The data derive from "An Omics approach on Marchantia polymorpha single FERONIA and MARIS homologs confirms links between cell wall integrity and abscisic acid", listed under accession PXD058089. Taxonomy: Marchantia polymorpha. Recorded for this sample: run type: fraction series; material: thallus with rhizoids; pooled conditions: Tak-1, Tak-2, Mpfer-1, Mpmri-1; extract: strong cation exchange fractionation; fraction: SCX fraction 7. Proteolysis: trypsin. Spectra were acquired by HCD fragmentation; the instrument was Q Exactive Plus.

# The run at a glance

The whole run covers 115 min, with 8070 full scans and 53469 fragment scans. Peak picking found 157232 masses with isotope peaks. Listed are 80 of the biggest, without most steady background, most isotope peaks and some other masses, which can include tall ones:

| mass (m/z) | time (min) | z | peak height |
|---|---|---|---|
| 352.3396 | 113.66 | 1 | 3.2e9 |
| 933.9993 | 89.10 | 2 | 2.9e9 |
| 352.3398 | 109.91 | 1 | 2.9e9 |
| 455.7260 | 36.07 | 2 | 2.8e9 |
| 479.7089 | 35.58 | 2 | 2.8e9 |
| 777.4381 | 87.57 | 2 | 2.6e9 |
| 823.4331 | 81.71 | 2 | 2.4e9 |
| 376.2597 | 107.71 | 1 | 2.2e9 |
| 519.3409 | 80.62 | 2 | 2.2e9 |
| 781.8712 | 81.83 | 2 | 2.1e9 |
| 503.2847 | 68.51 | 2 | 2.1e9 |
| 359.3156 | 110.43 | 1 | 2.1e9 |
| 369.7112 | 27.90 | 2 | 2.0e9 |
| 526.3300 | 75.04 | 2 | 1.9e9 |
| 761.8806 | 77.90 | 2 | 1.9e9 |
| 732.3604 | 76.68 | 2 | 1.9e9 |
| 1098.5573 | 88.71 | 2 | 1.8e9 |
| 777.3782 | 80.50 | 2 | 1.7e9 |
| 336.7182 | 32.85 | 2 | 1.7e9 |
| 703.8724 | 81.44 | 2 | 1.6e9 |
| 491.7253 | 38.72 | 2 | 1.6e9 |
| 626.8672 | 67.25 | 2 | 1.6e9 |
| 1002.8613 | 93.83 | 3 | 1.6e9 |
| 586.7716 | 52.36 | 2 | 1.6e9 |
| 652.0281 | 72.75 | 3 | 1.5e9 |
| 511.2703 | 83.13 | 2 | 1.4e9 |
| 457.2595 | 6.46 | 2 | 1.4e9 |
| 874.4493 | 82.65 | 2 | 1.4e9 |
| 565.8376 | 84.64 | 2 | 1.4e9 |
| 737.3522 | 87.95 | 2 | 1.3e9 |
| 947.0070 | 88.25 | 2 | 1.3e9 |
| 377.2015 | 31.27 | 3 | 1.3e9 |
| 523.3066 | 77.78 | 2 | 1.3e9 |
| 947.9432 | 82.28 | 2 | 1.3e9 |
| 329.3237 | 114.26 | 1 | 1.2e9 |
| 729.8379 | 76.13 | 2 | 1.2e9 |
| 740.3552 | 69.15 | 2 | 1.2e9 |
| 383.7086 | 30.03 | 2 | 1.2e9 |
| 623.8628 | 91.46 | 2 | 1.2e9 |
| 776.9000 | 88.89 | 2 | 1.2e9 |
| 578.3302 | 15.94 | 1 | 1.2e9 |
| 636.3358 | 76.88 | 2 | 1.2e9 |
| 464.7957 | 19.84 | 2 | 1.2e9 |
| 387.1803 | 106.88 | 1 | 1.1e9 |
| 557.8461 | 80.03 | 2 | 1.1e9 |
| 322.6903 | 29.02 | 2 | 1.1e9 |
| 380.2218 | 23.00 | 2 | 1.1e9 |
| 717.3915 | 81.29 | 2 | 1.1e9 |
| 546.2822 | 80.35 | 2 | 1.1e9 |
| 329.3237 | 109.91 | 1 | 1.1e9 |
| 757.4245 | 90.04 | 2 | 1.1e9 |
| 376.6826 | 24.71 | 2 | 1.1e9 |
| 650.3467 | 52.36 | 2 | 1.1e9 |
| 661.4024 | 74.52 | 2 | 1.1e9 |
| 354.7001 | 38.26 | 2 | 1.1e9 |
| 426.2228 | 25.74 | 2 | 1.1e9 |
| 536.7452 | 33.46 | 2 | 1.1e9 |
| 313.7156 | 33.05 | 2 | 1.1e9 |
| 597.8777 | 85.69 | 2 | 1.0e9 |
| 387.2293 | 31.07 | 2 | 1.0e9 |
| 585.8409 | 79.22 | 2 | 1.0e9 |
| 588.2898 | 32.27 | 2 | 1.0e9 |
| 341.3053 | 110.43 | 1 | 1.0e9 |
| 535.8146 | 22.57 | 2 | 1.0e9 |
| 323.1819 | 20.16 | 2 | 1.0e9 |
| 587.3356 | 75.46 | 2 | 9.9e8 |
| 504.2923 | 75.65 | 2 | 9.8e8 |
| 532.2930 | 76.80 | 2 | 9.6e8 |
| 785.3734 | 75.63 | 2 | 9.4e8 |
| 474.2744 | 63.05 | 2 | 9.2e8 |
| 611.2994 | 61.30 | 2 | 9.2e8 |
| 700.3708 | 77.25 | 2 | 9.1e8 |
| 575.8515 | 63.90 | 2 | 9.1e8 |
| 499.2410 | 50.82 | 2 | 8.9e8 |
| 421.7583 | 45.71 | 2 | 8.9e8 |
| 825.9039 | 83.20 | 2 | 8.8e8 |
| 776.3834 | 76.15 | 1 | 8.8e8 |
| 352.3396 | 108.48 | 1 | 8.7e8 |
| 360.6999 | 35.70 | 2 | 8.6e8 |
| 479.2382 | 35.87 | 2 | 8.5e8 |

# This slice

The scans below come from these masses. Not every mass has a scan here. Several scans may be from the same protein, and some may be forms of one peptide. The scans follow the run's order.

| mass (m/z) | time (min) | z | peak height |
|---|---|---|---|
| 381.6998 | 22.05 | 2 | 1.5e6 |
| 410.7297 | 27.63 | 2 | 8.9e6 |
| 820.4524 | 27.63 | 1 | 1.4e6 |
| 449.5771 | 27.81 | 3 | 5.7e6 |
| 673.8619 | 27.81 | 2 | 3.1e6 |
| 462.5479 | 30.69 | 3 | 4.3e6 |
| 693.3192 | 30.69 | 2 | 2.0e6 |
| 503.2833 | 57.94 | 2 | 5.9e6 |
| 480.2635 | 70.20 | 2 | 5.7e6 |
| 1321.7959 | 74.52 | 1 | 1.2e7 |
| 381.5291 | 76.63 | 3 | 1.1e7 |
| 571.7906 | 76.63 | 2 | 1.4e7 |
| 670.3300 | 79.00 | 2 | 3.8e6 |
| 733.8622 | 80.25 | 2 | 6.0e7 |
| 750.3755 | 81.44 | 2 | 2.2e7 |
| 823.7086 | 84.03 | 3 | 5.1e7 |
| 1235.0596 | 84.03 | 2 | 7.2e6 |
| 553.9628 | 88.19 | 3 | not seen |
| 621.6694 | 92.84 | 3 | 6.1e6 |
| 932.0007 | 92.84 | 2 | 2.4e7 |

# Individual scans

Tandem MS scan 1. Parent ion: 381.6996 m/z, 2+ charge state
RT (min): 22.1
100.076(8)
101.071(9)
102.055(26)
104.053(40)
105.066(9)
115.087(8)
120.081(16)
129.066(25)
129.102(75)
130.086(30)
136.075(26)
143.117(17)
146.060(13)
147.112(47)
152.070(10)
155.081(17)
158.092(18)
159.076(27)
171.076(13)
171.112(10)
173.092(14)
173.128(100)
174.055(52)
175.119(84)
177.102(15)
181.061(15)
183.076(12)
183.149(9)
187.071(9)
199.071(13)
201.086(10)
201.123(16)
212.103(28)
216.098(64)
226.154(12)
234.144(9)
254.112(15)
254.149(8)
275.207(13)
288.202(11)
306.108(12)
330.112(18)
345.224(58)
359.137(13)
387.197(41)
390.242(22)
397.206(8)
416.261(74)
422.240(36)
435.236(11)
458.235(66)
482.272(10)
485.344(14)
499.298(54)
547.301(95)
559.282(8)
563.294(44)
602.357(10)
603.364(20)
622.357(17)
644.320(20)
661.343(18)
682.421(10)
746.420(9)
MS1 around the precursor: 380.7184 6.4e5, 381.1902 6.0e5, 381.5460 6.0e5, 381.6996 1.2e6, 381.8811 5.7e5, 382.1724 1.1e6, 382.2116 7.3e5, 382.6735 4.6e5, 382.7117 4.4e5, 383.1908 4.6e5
Top candidate: TNMAGIR (confident, 99%)
Peak identities: 104.053 -> imm M, 158.092 -> y(1)-NH3, 175.119 -> y(1), 199.071 -> b(2)-NH3, 216.098 -> b(2), 288.202 -> y(2), 330.112 -> b(3)-NH3, 345.224 -> y(3), 416.261 -> y(4), 547.301 -> y(5), 644.320 -> y(6)-NH3, 661.343 -> y(6)

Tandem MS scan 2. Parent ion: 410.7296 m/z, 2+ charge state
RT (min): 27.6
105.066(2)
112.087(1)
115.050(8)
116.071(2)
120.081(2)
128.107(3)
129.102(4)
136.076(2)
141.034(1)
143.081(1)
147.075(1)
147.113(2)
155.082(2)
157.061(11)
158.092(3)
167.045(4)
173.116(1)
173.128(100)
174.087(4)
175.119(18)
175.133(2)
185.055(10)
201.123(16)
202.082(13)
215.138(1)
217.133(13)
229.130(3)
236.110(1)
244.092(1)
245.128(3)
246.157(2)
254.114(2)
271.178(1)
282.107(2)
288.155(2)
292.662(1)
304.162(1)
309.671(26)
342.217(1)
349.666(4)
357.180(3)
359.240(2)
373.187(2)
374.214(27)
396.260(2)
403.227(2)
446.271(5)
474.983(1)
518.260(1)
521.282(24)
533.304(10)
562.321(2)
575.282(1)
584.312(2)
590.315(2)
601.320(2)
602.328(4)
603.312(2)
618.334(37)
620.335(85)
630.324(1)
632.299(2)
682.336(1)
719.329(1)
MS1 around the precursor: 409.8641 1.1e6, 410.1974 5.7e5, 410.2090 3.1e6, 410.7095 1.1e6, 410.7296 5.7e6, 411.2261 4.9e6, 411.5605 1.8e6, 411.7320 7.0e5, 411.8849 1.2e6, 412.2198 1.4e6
Top candidate: SISSSLAR (probable, 95%)
Peak identities: 112.087 -> imm R-NH3, 158.092 -> y(1)-NH3, 173.128 -> a(2), 175.119 -> y(1), 201.123 -> b(2), 229.130 -> y(2)-NH3, 246.157 -> y(2), 288.155 -> b(3), 342.217 -> y(3)-NH3, 357.180 -> b(4)-H2O, 359.240 -> y(3), 446.271 -> y(4), 533.304 -> y(5), 602.328 -> y(6)-H2O, 603.312 -> y(6)-NH3, 620.335 -> y(6)
Another precursor seems to contribute: KALTVSGGDVER, 3+, precursor 411.23. Ions: 304.162 -> y(2), 403.227 -> y(3), 518.260 -> y(4), 575.282 -> y(5), 632.299 -> y(6), 719.329 -> y(7)

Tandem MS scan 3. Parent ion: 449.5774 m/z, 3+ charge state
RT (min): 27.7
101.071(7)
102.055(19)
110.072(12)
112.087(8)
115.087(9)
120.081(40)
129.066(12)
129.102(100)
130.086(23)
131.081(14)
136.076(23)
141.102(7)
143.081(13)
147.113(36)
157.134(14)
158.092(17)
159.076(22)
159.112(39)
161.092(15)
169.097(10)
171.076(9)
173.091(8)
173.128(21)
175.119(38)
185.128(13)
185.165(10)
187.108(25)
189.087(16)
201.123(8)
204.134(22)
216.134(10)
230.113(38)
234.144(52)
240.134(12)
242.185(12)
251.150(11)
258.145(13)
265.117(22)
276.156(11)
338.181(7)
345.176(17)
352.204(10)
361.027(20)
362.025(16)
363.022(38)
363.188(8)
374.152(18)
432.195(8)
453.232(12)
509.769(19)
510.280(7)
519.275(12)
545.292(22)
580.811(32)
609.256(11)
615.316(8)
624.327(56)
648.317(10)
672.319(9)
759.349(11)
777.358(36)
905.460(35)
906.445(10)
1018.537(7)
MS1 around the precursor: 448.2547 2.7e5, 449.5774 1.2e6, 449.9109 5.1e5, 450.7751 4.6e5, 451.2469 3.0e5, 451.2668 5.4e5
Top candidate: VSAALKEEGVESK (confident, 99%)
Peak identities: 102.055 -> imm E, 115.087 -> int AA-CO, 129.102 -> y(1)-H2O, 130.086 -> y(1)-NH3, 131.081 -> int SA-CO, 143.081 -> int AA, 147.113 -> y(1), 157.134 -> int AL-CO, 159.076 -> int SA, 159.112 -> a(2), 169.097 -> b(2)-H2O, 173.091 -> y(3)-H2O(2+), 185.128 -> int AL, 187.108 -> b(2), 216.134 -> y(2)-H2O, 230.113 -> int SAA, 234.144 -> y(2), 240.134 -> b(3)-H2O, 242.185 -> int LK, 258.145 -> b(3), 345.176 -> y(3)-H2O, 363.188 -> y(3), 453.232 -> y(8)(2+), 509.769 -> y(9)(2+), 519.275 -> y(5), 545.292 -> y(10)(2+), 580.811 -> y(11)(2+), 615.316 -> y(12)-H2O(2+), 624.327 -> y(12)(2+), 648.317 -> y(6), 759.349 -> y(7)-H2O, 777.358 -> y(7), 905.460 -> y(8), 1018.537 -> y(9)

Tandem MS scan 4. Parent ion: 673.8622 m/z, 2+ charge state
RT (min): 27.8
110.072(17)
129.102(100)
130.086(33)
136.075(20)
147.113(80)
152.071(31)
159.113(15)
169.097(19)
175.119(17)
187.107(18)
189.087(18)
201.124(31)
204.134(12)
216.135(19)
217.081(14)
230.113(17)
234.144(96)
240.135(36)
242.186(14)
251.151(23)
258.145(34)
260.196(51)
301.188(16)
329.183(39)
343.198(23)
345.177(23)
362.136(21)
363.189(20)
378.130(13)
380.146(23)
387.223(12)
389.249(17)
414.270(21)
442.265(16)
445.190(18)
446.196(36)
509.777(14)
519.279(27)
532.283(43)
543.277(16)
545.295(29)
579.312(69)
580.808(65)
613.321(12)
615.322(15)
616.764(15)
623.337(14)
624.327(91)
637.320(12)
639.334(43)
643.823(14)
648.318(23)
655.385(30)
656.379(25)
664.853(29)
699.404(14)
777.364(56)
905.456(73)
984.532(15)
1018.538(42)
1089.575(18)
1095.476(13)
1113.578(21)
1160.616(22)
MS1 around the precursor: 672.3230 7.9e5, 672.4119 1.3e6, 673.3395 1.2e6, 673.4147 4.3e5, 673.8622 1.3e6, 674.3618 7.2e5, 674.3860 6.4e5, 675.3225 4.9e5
Same neutral mass as scan 3, at another charge and at about the same time. Shared peaks include scan 3's y(6), y(7), y(8), y(9), y(9)(2+), y(10)(2+), y(11)(2+) and y(12)(2+).
Top candidate: VSAALKEEGVESK (confident, 99%)
Peak identities: 129.102 -> y(1)-H2O, 130.086 -> y(1)-NH3, 147.113 -> y(1), 159.113 -> a(2), 169.097 -> b(2)-H2O, 187.107 -> b(2), 189.087 -> int ES-CO, 216.135 -> y(2)-H2O, 217.081 -> int ES, 230.113 -> int SAA, 234.144 -> y(2), 240.135 -> b(3)-H2O, 242.186 -> int LK, 258.145 -> b(3), 301.188 -> a(4), 329.183 -> b(4), 343.198 -> int SAAL, 345.177 -> y(3)-H2O, 363.189 -> y(3), 414.270 -> a(5), 442.265 -> b(5), 509.777 -> y(9)(2+), 519.279 -> y(5), 545.295 -> y(10)(2+), 580.808 -> y(11)(2+), 615.322 -> y(12)-H2O(2+), 624.327 -> y(12)(2+), 648.318 -> y(6), 664.853 -> precursor-H2O(2+), 699.404 -> b(7), 777.364 -> y(7), 905.456 -> y(8), 984.532 -> b(10), 1018.538 -> y(9), 1089.575 -> y(10), 1113.578 -> b(11), 1160.616 -> y(11)

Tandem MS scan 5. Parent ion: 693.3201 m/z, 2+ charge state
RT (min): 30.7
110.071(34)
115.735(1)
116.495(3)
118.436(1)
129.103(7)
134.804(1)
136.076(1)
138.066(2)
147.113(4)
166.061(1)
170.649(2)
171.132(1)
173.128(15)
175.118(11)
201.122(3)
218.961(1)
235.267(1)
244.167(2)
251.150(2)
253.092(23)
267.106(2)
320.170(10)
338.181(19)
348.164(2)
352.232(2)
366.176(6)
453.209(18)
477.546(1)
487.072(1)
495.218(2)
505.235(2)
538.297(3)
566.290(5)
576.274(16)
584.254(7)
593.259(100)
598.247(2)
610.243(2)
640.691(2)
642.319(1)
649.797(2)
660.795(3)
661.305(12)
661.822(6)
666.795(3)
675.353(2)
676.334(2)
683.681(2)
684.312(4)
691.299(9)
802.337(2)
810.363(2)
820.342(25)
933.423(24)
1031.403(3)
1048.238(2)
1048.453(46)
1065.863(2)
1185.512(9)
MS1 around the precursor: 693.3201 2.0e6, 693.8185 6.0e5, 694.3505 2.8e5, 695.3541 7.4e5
Top candidate: SIHDIEDANSER (confident, 99%)
Peak identities: 110.071 -> imm H, 173.128 -> a(2), 175.118 -> y(1), 201.122 -> b(2), 251.150 -> int IH, 253.092 -> int HD, 320.170 -> b(3)-H2O, 338.181 -> b(3), 366.176 -> int IHD, 453.209 -> b(4), 495.218 -> int HDIE, 505.235 -> y(4), 538.297 -> a(5), 566.290 -> b(5), 576.274 -> y(5), 584.254 -> y(10)-H2O(2+), 593.259 -> y(10)(2+), 649.797 -> y(11)(2+), 684.312 -> precursor-H2O(2+), 691.299 -> y(6), 802.337 -> y(7)-H2O, 810.363 -> b(7), 820.342 -> y(7), 933.423 -> y(8), 1048.453 -> y(9), 1185.512 -> y(10)

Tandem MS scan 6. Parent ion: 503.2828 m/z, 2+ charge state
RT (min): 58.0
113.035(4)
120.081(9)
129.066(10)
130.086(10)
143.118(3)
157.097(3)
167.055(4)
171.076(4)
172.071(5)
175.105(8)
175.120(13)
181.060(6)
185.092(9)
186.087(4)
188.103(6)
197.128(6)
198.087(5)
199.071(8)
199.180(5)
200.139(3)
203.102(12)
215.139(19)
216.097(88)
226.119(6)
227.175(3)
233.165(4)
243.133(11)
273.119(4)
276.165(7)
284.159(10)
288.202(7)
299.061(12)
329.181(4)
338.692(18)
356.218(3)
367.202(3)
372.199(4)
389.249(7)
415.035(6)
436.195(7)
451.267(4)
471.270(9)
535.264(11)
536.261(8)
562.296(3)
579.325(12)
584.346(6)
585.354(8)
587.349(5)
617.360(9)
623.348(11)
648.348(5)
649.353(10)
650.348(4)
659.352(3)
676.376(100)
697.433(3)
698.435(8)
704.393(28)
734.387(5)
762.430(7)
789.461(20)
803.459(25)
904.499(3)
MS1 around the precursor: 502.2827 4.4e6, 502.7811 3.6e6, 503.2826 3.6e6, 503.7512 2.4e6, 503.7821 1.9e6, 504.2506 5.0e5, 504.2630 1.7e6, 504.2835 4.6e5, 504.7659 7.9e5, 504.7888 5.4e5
Top candidate: TTVSLSELR (probable, 95%)
Peak identities: 175.105 -> a(2), 175.120 -> y(1), 185.092 -> b(2)-H2O, 203.102 -> b(2), 284.159 -> b(3)-H2O, 288.202 -> y(2), 617.360 -> y(5), 704.393 -> y(6), 803.459 -> y(7), 904.499 -> y(8)
Another precursor seems to contribute: TNLPQLYR, 2+, precursor 502.78. Ions: 216.097 -> b(2), 329.181 -> b(3), 451.267 -> y(3), 579.325 -> y(4), 676.376 -> y(5), 789.461 -> y(6)

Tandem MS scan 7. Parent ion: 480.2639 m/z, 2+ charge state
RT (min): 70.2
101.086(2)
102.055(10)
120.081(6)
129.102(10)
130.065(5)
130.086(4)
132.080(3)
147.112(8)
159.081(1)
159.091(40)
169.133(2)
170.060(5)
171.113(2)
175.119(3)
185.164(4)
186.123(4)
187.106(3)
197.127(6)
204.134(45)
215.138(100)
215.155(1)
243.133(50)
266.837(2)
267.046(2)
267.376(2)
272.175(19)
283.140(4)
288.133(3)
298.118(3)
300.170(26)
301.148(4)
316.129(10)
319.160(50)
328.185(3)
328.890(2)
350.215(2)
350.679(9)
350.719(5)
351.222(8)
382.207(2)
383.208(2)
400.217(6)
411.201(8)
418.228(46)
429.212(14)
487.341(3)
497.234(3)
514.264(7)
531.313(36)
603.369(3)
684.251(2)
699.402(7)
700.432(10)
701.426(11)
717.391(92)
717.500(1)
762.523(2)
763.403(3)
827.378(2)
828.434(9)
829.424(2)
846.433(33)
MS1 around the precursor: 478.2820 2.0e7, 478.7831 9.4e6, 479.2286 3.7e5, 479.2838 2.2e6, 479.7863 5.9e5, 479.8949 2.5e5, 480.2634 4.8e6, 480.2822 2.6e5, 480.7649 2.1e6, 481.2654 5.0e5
Top candidate: IEWLVDGK (confident, 99%)
Peak identities: 102.055 -> imm E, 129.102 -> y(1)-H2O, 130.086 -> y(1)-NH3, 147.112 -> y(1), 159.091 -> imm W, 186.123 -> y(2)-H2O, 187.106 -> y(2)-NH3, 204.134 -> y(2), 215.138 -> a(2), 243.133 -> b(2), 272.175 -> int WL-CO, 288.133 -> int EW-CO, 298.118 -> int EW-H2O, 300.170 -> int WL, 301.148 -> y(3)-H2O, 316.129 -> int EW, 319.160 -> y(3), 328.185 -> int LVD, 400.217 -> y(4)-H2O, 411.201 -> b(3)-H2O, 418.228 -> y(4), 429.212 -> b(3), 514.264 -> int WLVD, 531.313 -> y(5), 717.391 -> y(6), 846.433 -> y(7)

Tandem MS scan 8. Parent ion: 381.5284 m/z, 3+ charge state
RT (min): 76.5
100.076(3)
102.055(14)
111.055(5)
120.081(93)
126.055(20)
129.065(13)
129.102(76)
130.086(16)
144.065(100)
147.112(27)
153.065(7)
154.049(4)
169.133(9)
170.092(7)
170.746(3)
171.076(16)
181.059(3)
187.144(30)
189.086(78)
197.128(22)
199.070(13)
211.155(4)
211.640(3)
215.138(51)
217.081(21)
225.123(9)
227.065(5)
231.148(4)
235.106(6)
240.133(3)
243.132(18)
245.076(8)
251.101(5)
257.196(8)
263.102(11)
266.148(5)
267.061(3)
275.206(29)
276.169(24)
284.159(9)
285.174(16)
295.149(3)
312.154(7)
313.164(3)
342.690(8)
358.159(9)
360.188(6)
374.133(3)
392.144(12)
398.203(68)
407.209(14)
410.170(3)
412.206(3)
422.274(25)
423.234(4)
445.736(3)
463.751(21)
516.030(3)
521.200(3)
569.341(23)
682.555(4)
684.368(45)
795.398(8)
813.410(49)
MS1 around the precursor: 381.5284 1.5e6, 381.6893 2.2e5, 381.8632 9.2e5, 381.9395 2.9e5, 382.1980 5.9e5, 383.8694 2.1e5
Top candidate: DTLEDFFKK (confident, 99%)
Peak identities: 102.055 -> imm E, 120.081 -> imm F, 129.102 -> y(1)-H2O, 130.086 -> y(1)-NH3, 147.112 -> y(1), 187.144 -> int TL-CO, 189.086 -> a(2), 197.128 -> int TL-H2O, 199.070 -> b(2)-H2O, 211.640 -> y(3)(2+), 215.138 -> int TL, 217.081 -> b(2), 225.123 -> int LE-H2O, 227.065 -> int ED-H2O, 235.106 -> int DF-CO, 243.132 -> int LE, 245.076 -> int ED, 257.196 -> y(2)-H2O, 263.102 -> int DF, 275.206 -> y(2), 276.169 -> int FK, 285.174 -> y(4)(2+), 312.154 -> b(3)-H2O, 342.690 -> y(5)(2+), 358.159 -> int LED, 374.133 -> int EDF-H2O, 392.144 -> int EDF, 398.203 -> y(6)-H2O(2+), 407.209 -> y(6)(2+), 410.170 -> int DFF, 422.274 -> y(3), 423.234 -> int FFK, 463.751 -> y(7)(2+), 569.341 -> y(4), 684.368 -> y(5), 795.398 -> y(6)-H2O, 813.410 -> y(6)

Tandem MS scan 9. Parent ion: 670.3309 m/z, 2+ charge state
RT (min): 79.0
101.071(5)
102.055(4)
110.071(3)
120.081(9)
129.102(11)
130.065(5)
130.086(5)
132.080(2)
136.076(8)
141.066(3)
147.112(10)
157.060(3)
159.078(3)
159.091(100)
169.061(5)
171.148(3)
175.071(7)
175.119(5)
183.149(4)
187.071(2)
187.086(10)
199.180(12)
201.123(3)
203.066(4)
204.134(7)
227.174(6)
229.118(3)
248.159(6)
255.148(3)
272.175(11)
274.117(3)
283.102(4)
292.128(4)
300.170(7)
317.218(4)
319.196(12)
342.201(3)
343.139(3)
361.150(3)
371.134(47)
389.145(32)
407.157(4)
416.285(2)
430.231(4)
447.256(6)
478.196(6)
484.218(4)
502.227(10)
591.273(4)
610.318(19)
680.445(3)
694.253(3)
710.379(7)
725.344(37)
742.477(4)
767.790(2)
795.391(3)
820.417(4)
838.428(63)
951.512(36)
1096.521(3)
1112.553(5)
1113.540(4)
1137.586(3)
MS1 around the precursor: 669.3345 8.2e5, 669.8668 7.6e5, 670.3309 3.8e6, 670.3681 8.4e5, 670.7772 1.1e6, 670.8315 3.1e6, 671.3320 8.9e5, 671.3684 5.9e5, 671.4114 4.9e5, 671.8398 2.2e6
Top candidate: DSWLIDYQATK (confident, 99%)
Peak identities: 101.071 -> imm Q, 129.102 -> y(1)-H2O, 130.086 -> y(1)-NH3, 136.076 -> imm Y, 147.112 -> y(1), 159.091 -> imm W, 175.071 -> a(2), 199.180 -> int LI-CO, 201.123 -> int ID-CO, 203.066 -> b(2), 227.174 -> int LI, 229.118 -> int ID, 248.159 -> y(2), 272.175 -> int WL-CO, 274.117 -> int SW, 292.128 -> int YQ, 300.170 -> int WL, 319.196 -> y(3), 342.201 -> int LID, 361.150 -> a(3), 371.134 -> b(3)-H2O, 389.145 -> b(3), 407.157 -> int DYQ, 430.231 -> y(4)-NH3, 447.256 -> y(4), 478.196 -> int DYQA, 484.218 -> b(4)-H2O, 502.227 -> b(4), 610.318 -> y(5), 725.344 -> y(6), 820.417 -> y(7)-H2O, 838.428 -> y(7), 951.512 -> y(8), 1137.586 -> y(9)

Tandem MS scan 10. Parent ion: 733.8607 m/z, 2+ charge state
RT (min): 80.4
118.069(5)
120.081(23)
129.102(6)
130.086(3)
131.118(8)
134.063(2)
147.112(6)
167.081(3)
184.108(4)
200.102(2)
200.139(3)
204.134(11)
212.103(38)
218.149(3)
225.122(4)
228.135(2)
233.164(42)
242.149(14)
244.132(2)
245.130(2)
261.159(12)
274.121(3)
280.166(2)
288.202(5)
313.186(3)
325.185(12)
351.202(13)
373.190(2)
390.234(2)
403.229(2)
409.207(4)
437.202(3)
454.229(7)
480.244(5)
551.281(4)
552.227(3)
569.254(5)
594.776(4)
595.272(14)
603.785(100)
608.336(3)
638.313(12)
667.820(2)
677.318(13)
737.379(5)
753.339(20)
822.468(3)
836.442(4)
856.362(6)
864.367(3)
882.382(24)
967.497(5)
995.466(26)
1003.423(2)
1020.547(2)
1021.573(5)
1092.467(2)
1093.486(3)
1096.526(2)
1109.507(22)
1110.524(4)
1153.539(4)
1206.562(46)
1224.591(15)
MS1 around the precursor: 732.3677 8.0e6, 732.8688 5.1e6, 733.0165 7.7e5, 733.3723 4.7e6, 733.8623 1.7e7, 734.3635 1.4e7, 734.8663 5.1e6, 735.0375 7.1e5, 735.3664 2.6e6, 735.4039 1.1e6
Top candidate: IFPNLEDSAEFGK (confident, 99%)
Peak identities: 120.081 -> imm F, 129.102 -> y(1)-H2O, 130.086 -> y(1)-NH3, 147.112 -> y(1), 184.108 -> int PN-CO, 200.139 -> int NL-CO, 204.134 -> y(2), 212.103 -> int PN, 228.135 -> int NL, 233.164 -> a(2), 245.130 -> int FP, 261.159 -> b(2), 325.185 -> int PNL, 351.202 -> y(3), 454.229 -> int PNLE, 480.244 -> y(4), 551.281 -> y(5), 569.254 -> int PNLED, 594.776 -> y(11)-H2O(2+), 595.272 -> y(11)-NH3(2+), 603.785 -> y(11)(2+), 638.313 -> y(6), 677.318 -> y(12)(2+), 753.339 -> y(7), 864.367 -> y(8)-H2O, 882.382 -> y(8), 995.466 -> y(9), 1109.507 -> y(10), 1206.562 -> y(11)

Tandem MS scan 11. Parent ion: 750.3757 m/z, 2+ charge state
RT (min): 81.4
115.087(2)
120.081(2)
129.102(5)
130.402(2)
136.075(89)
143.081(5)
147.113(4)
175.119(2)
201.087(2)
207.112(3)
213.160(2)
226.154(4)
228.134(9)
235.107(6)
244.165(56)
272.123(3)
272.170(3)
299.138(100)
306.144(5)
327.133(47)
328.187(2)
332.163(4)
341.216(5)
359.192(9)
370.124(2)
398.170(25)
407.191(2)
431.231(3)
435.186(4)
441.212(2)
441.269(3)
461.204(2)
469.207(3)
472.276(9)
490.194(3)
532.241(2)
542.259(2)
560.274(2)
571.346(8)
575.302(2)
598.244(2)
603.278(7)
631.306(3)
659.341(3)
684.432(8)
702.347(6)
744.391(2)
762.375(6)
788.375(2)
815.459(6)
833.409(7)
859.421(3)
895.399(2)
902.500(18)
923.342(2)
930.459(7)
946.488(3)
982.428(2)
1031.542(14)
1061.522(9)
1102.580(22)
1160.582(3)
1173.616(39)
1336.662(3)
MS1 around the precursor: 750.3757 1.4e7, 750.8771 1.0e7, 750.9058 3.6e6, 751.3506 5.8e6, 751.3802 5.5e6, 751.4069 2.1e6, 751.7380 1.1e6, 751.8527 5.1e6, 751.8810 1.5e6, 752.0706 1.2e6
Top candidate: YYAAESMLVLDPK (confident, 99%)
Peak identities: 115.087 -> int AA-CO, 129.102 -> y(1)-H2O, 136.075 -> imm Y, 143.081 -> int AA, 147.113 -> y(1), 201.087 -> int AE, 207.112 -> int YA-CO, 213.160 -> int LV, 226.154 -> y(2)-H2O, 235.107 -> int YA, 244.165 -> y(2), 272.123 -> int AAE, 299.138 -> a(2), 306.144 -> int YAA, 327.133 -> b(2), 328.187 -> int VLD, 332.163 -> int SML, 359.192 -> y(3), 398.170 -> b(3), 431.231 -> int SMLV, 435.186 -> int YAAE, 441.212 -> a(4), 441.269 -> int LVLD, 461.204 -> int ESML, 469.207 -> b(4), 472.276 -> y(4), 571.346 -> y(5), 598.244 -> b(5), 684.432 -> y(6), 902.500 -> y(8), 1031.542 -> y(9), 1102.580 -> y(10), 1173.616 -> y(11)

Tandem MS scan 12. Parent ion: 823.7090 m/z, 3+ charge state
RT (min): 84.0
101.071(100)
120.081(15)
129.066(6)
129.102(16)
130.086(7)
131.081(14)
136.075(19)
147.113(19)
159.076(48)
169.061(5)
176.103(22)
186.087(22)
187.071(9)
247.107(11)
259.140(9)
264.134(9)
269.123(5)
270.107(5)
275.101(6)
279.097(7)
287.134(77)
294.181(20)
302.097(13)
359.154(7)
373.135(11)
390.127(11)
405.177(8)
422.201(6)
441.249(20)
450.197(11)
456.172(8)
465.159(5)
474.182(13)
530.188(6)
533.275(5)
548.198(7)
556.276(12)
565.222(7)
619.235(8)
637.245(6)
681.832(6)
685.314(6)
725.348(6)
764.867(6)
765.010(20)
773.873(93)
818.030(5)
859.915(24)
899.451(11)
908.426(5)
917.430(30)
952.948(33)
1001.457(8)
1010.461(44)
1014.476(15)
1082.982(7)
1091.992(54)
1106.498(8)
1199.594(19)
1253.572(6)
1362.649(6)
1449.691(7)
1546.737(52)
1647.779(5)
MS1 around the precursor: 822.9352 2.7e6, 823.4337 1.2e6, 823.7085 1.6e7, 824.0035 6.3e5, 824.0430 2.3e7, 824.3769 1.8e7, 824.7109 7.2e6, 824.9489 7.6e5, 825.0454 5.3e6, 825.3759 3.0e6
Top candidate: TGQYDADATPSYGKDTLEDFFK (confident, 99%)
Peak identities: 101.071 -> imm Q, 120.081 -> imm F, 129.102 -> y(1)-H2O, 130.086 -> y(1)-NH3, 131.081 -> a(2), 136.075 -> imm Y, 147.113 -> y(1), 159.076 -> b(2), 186.087 -> int GQ, 187.071 -> int DA, 259.140 -> a(3), 269.123 -> b(3)-H2O, 270.107 -> b(3)-NH3, 279.097 -> int YD, 287.134 -> b(3), 294.181 -> y(2), 302.097 -> int DAD, 359.154 -> int ADAT, 373.135 -> int DADA, 405.177 -> int PSYG, 422.201 -> a(4), 441.249 -> y(3), 450.197 -> b(4), 465.159 -> int YDAD, 548.198 -> b(5)-NH3, 556.276 -> y(4), 565.222 -> b(5), 619.235 -> b(6)-NH3, 681.832 -> y(11)(2+), 685.314 -> y(5), 725.348 -> y(12)(2+), 764.867 -> y(13)-H2O(2+), 773.873 -> y(13)(2+), 818.030 -> precursor-NH3(3+), 859.915 -> y(15)(2+), 899.451 -> y(7), 908.426 -> y(16)-H2O(2+), 917.430 -> y(16)(2+), 952.948 -> y(17)(2+), 1001.457 -> y(18)-H2O(2+), 1010.461 -> y(18)(2+), 1014.476 -> y(8), 1082.982 -> y(19)-H2O(2+), 1091.992 -> y(19)(2+), 1199.594 -> y(10), 1362.649 -> y(11), 1449.691 -> y(12), 1546.737 -> y(13), 1647.779 -> y(14)

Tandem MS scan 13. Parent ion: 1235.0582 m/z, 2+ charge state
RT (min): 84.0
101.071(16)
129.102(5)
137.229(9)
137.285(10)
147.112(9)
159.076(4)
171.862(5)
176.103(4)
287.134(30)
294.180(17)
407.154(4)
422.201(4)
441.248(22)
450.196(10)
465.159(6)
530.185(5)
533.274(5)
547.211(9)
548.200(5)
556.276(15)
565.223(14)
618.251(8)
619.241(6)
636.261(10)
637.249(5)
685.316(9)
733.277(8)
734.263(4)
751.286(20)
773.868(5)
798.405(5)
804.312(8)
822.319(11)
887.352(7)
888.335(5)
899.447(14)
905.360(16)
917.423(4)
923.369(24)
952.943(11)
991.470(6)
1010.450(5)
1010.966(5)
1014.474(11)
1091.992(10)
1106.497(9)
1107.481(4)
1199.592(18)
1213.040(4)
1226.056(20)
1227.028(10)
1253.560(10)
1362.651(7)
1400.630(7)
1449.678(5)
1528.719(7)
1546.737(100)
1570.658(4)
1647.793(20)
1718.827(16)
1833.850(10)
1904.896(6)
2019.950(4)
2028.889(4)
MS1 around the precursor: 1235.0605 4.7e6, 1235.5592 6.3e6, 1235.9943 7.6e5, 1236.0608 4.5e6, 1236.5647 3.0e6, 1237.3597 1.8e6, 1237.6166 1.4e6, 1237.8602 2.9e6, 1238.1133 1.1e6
Same neutral mass as scan 12, in a different charge state and at about the same time. The peaks in common include that scan's y(12), y(13), y(13)(2+), y(14), y(16)(2+), y(17)(2+), y(18)(2+) and y(19)(2+).
Top candidate: TGQYDADATPSYGKDTLEDFFK (confident, 99%)
Peak identities: 101.071 -> imm Q, 129.102 -> y(1)-H2O, 147.112 -> y(1), 159.076 -> b(2), 287.134 -> b(3), 294.180 -> y(2), 407.154 -> int QYD, 422.201 -> a(4), 441.248 -> y(3), 450.196 -> b(4), 465.159 -> int YDAD, 533.274 -> int PSYGK, 547.211 -> b(5)-H2O, 548.200 -> b(5)-NH3, 556.276 -> y(4), 565.223 -> b(5), 618.251 -> b(6)-H2O, 636.261 -> b(6), 685.316 -> y(5), 733.277 -> b(7)-H2O, 734.263 -> b(7)-NH3, 751.286 -> b(7), 773.868 -> y(13)(2+), 798.405 -> y(6), 804.312 -> b(8)-H2O, 822.319 -> b(8), 899.447 -> y(7), 905.360 -> b(9)-H2O, 917.423 -> y(16)(2+), 923.369 -> b(9), 952.943 -> y(17)(2+), 1010.450 -> y(18)(2+), 1014.474 -> y(8), 1091.992 -> y(19)(2+), 1199.592 -> y(10), 1226.056 -> precursor-H2O(2+), 1362.651 -> y(11), 1449.678 -> y(12), 1528.719 -> y(13)-H2O, 1546.737 -> y(13), 1570.658 -> b(15), 1647.793 -> y(14), 1718.827 -> y(15), 1833.850 -> y(16), 1904.896 -> y(17)

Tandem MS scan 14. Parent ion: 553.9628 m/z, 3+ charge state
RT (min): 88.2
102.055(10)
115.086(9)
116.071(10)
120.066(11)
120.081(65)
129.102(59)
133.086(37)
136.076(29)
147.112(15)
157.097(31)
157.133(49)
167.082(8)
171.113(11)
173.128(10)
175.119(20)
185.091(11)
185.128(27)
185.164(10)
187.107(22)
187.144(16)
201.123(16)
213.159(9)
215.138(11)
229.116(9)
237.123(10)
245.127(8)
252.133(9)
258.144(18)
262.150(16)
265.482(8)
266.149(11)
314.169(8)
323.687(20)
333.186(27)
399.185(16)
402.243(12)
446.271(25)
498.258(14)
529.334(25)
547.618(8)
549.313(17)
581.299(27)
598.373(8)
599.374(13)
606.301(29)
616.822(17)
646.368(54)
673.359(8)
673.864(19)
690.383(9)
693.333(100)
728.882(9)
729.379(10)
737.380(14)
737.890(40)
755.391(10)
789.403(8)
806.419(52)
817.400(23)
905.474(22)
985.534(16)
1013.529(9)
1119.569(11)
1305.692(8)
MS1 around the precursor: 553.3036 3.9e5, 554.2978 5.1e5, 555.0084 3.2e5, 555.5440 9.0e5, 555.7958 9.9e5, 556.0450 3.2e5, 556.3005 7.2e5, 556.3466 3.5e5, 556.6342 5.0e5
Top candidate: GVTPSVDVVISC(cam)LASR (confident, 99%)
Peak identities: 129.102 -> a(2), 157.097 -> b(2), 175.119 -> y(1), 245.127 -> y(2)-NH3, 258.144 -> b(3), 262.150 -> y(2), 314.169 -> int VDV, 333.186 -> y(3), 399.185 -> int PSVD, 446.271 -> y(4), 498.258 -> int PSVDV, 606.301 -> y(5), 693.333 -> y(6), 737.380 -> b(8)-H2O, 755.391 -> b(8), 789.403 -> y(7)-NH3, 806.419 -> y(7), 905.474 -> y(8), 1119.569 -> y(10), 1305.692 -> y(12)

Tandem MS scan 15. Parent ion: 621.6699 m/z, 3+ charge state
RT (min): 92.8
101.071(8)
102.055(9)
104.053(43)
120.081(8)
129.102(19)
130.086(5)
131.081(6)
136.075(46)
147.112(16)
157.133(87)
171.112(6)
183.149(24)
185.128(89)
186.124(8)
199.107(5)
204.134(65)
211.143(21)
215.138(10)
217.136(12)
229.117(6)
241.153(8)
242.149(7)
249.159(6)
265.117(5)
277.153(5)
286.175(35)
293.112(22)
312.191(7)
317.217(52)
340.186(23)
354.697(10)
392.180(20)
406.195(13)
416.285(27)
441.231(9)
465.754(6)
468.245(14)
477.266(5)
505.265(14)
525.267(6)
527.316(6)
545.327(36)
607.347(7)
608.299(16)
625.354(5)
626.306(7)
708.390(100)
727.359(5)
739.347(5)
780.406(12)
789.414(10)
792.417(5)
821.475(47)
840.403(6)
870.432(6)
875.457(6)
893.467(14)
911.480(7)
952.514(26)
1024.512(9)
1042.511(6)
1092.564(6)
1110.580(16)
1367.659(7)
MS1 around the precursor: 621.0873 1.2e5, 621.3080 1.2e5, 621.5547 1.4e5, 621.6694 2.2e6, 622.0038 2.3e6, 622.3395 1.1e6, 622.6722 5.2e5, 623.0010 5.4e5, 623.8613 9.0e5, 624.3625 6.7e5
Top candidate: ALTPLEQGTMLYEVIGK (confident, 99%)
Peak identities: 101.071 -> imm Q, 102.055 -> imm E, 104.053 -> imm M, 129.102 -> y(1)-H2O, 130.086 -> y(1)-NH3, 136.075 -> imm Y, 147.112 -> y(1), 157.133 -> a(2), 171.112 -> int IG, 183.149 -> int PL-CO, 185.128 -> b(2), 186.124 -> y(2)-H2O, 199.107 -> int TP, 204.134 -> y(2), 211.143 -> int PL, 215.138 -> int LT, 229.117 -> int EV, 249.159 -> int LY-CO, 265.117 -> int YE-CO, 277.153 -> int LY, 286.175 -> b(3), 293.112 -> int YE, 312.191 -> int LTP, 317.217 -> y(3), 340.186 -> int PLE, 354.697 -> y(6)(2+), 392.180 -> int YEV, 406.195 -> int LYE, 416.285 -> y(4), 441.231 -> int TPLE, 468.245 -> y(8)-NH3(2+), 505.265 -> int LYEV, 525.267 -> int PLEQG, 527.316 -> y(5)-H2O, 545.327 -> y(5), 607.347 -> b(6)-H2O, 625.354 -> b(6), 708.390 -> y(6), 780.406 -> y(14)-H2O(2+), 789.414 -> y(14)(2+), 792.417 -> b(8)-H2O, 821.475 -> y(7), 893.467 -> b(9)-H2O, 911.480 -> b(9), 952.514 -> y(8), 1024.512 -> b(10)-H2O, 1042.511 -> b(10), 1092.564 -> y(10)-H2O, 1110.580 -> y(10)

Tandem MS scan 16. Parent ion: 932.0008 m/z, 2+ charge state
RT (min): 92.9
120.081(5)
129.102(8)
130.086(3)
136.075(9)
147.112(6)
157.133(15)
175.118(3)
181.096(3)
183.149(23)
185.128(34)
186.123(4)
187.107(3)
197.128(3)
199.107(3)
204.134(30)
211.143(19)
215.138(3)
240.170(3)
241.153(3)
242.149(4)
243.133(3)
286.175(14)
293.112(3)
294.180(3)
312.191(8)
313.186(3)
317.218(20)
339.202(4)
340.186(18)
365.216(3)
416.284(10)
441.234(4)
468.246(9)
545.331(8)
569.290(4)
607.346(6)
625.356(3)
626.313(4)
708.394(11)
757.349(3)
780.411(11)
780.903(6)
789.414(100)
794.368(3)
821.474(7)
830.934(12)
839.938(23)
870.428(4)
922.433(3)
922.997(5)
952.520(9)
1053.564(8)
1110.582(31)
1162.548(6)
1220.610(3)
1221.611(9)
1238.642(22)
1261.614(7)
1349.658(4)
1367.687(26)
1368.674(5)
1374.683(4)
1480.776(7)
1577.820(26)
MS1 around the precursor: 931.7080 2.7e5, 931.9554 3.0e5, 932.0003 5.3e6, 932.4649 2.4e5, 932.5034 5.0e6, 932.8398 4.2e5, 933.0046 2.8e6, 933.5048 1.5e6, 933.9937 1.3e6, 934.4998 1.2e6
Same neutral mass as scan 15, at another charge and at about the same time. Recurring here: scan 15's y(3), y(4), y(5), y(6), y(7), y(8), y(10) and y(14)(2+).
Top candidate: ALTPLEQGTMLYEVIGK (confident, 99%)
Peak identities: 129.102 -> y(1)-H2O, 130.086 -> y(1)-NH3, 136.075 -> imm Y, 147.112 -> y(1), 157.133 -> a(2), 181.096 -> int TP-H2O, 183.149 -> int PL-CO, 185.128 -> b(2), 186.123 -> y(2)-H2O, 187.107 -> y(2)-NH3, 197.128 -> int LT-H2O, 199.107 -> int TP, 204.134 -> y(2), 211.143 -> int PL, 215.138 -> int LT, 243.133 -> int LE, 286.175 -> b(3), 293.112 -> int YE, 294.180 -> int LTP-H2O, 312.191 -> int LTP, 317.218 -> y(3), 340.186 -> int PLE, 365.216 -> b(4)-H2O, 416.284 -> y(4), 441.234 -> int TPLE, 468.246 -> y(8)-NH3(2+), 545.331 -> y(5), 607.346 -> b(6)-H2O, 625.356 -> b(6), 626.313 -> int PLEQGT, 708.394 -> y(6), 780.411 -> y(14)-H2O(2+), 780.903 -> y(14)-NH3(2+), 789.414 -> y(14)(2+), 821.474 -> y(7), 830.934 -> y(15)-H2O(2+), 839.938 -> y(15)(2+), 922.997 -> precursor-H2O(2+), 952.520 -> y(8), 1053.564 -> y(9), 1110.582 -> y(10), 1221.611 -> y(11)-NH3, 1238.642 -> y(11), 1367.687 -> y(12), 1480.776 -> y(13), 1577.820 -> y(14)

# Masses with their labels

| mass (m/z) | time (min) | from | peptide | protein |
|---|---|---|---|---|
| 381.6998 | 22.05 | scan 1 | TNMAGIR | RING-type domain-containing protein (A0A176WAH3) |
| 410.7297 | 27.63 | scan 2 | SISSSLAR | RING-type domain-containing protein (A0A176WAH3) |
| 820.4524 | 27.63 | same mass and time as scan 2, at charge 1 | SISSSLAR | RING-type domain-containing protein (A0A176WAH3) |
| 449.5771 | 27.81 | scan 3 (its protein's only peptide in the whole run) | VSAALKEEGVESK | Photolyase/cryptochrome alpha/beta domain-containing protein (A0AAF6ALU9) (rests on one peptide) |
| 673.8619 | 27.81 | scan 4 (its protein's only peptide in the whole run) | VSAALKEEGVESK | Photolyase/cryptochrome alpha/beta domain-containing protein (A0AAF6ALU9) (rests on one peptide) |
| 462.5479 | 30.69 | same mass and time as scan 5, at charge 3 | SIHDIEDANSER | RING-type domain-containing protein (A0A176WAH3) |
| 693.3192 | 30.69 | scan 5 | SIHDIEDANSER | RING-type domain-containing protein (A0A176WAH3) |
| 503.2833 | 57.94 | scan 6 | TTVSLSELR | RING-type domain-containing protein (A0A176WAH3) |
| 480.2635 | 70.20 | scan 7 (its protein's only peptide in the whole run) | IEWLVDGK | GH16 domain-containing protein (A0AAF6C069) (rests on one peptide) |
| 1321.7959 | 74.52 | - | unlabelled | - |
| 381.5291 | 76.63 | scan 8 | DTLEDFFKK | Divinyl chlorophyllide a 8-vinyl-reductase, chloroplastic (A0AAF6BKH3) |
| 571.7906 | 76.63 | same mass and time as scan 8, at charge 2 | DTLEDFFKK | Divinyl chlorophyllide a 8-vinyl-reductase, chloroplastic (A0AAF6BKH3) |
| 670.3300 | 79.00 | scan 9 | DSWLIDYQATK | Divinyl chlorophyllide a 8-vinyl-reductase, chloroplastic (A0AAF6BKH3) |
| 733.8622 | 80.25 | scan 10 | IFPNLEDSAEFGK | Divinyl chlorophyllide a 8-vinyl-reductase, chloroplastic (A0AAF6BKH3) |
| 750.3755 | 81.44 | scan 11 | YYAAESMLVLDPK | Divinyl chlorophyllide a 8-vinyl-reductase, chloroplastic (A0AAF6BKH3) |
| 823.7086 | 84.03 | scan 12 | TGQYDADATPSYGKDTLEDFFK | Divinyl chlorophyllide a 8-vinyl-reductase, chloroplastic (A0AAF6BKH3) |
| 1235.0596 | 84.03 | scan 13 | TGQYDADATPSYGKDTLEDFFK | Divinyl chlorophyllide a 8-vinyl-reductase, chloroplastic (A0AAF6BKH3) |
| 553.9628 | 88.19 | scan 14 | GVTPSVDVVISC(cam)LASR | Divinyl chlorophyllide a 8-vinyl-reductase, chloroplastic (A0AAF6BKH3) |
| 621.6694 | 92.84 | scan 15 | ALTPLEQGTMLYEVIGK | Divinyl chlorophyllide a 8-vinyl-reductase, chloroplastic (A0AAF6BKH3) |
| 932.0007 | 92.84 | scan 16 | ALTPLEQGTMLYEVIGK | Divinyl chlorophyllide a 8-vinyl-reductase, chloroplastic (A0AAF6BKH3) |

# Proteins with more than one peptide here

- Scans 1, 2, 5 and 6: 4 peptides of RING-type domain-containing protein (AXG93_509s1360, A0A176WAH3). These scans cover residues 389-400, 674-680, 721-728 and 749-757 of its 962 residues.
- Scans 8, 9, 10, 11, 12, 13, 14, 15 and 16: 7 peptides of Divinyl chlorophyllide a 8-vinyl-reductase, chloroplastic (Mp_5g20690, A0AAF6BKH3). These scans cover residues 169-184, 190-200, 319-335, 360-372 and 376-411 of its 429 residues.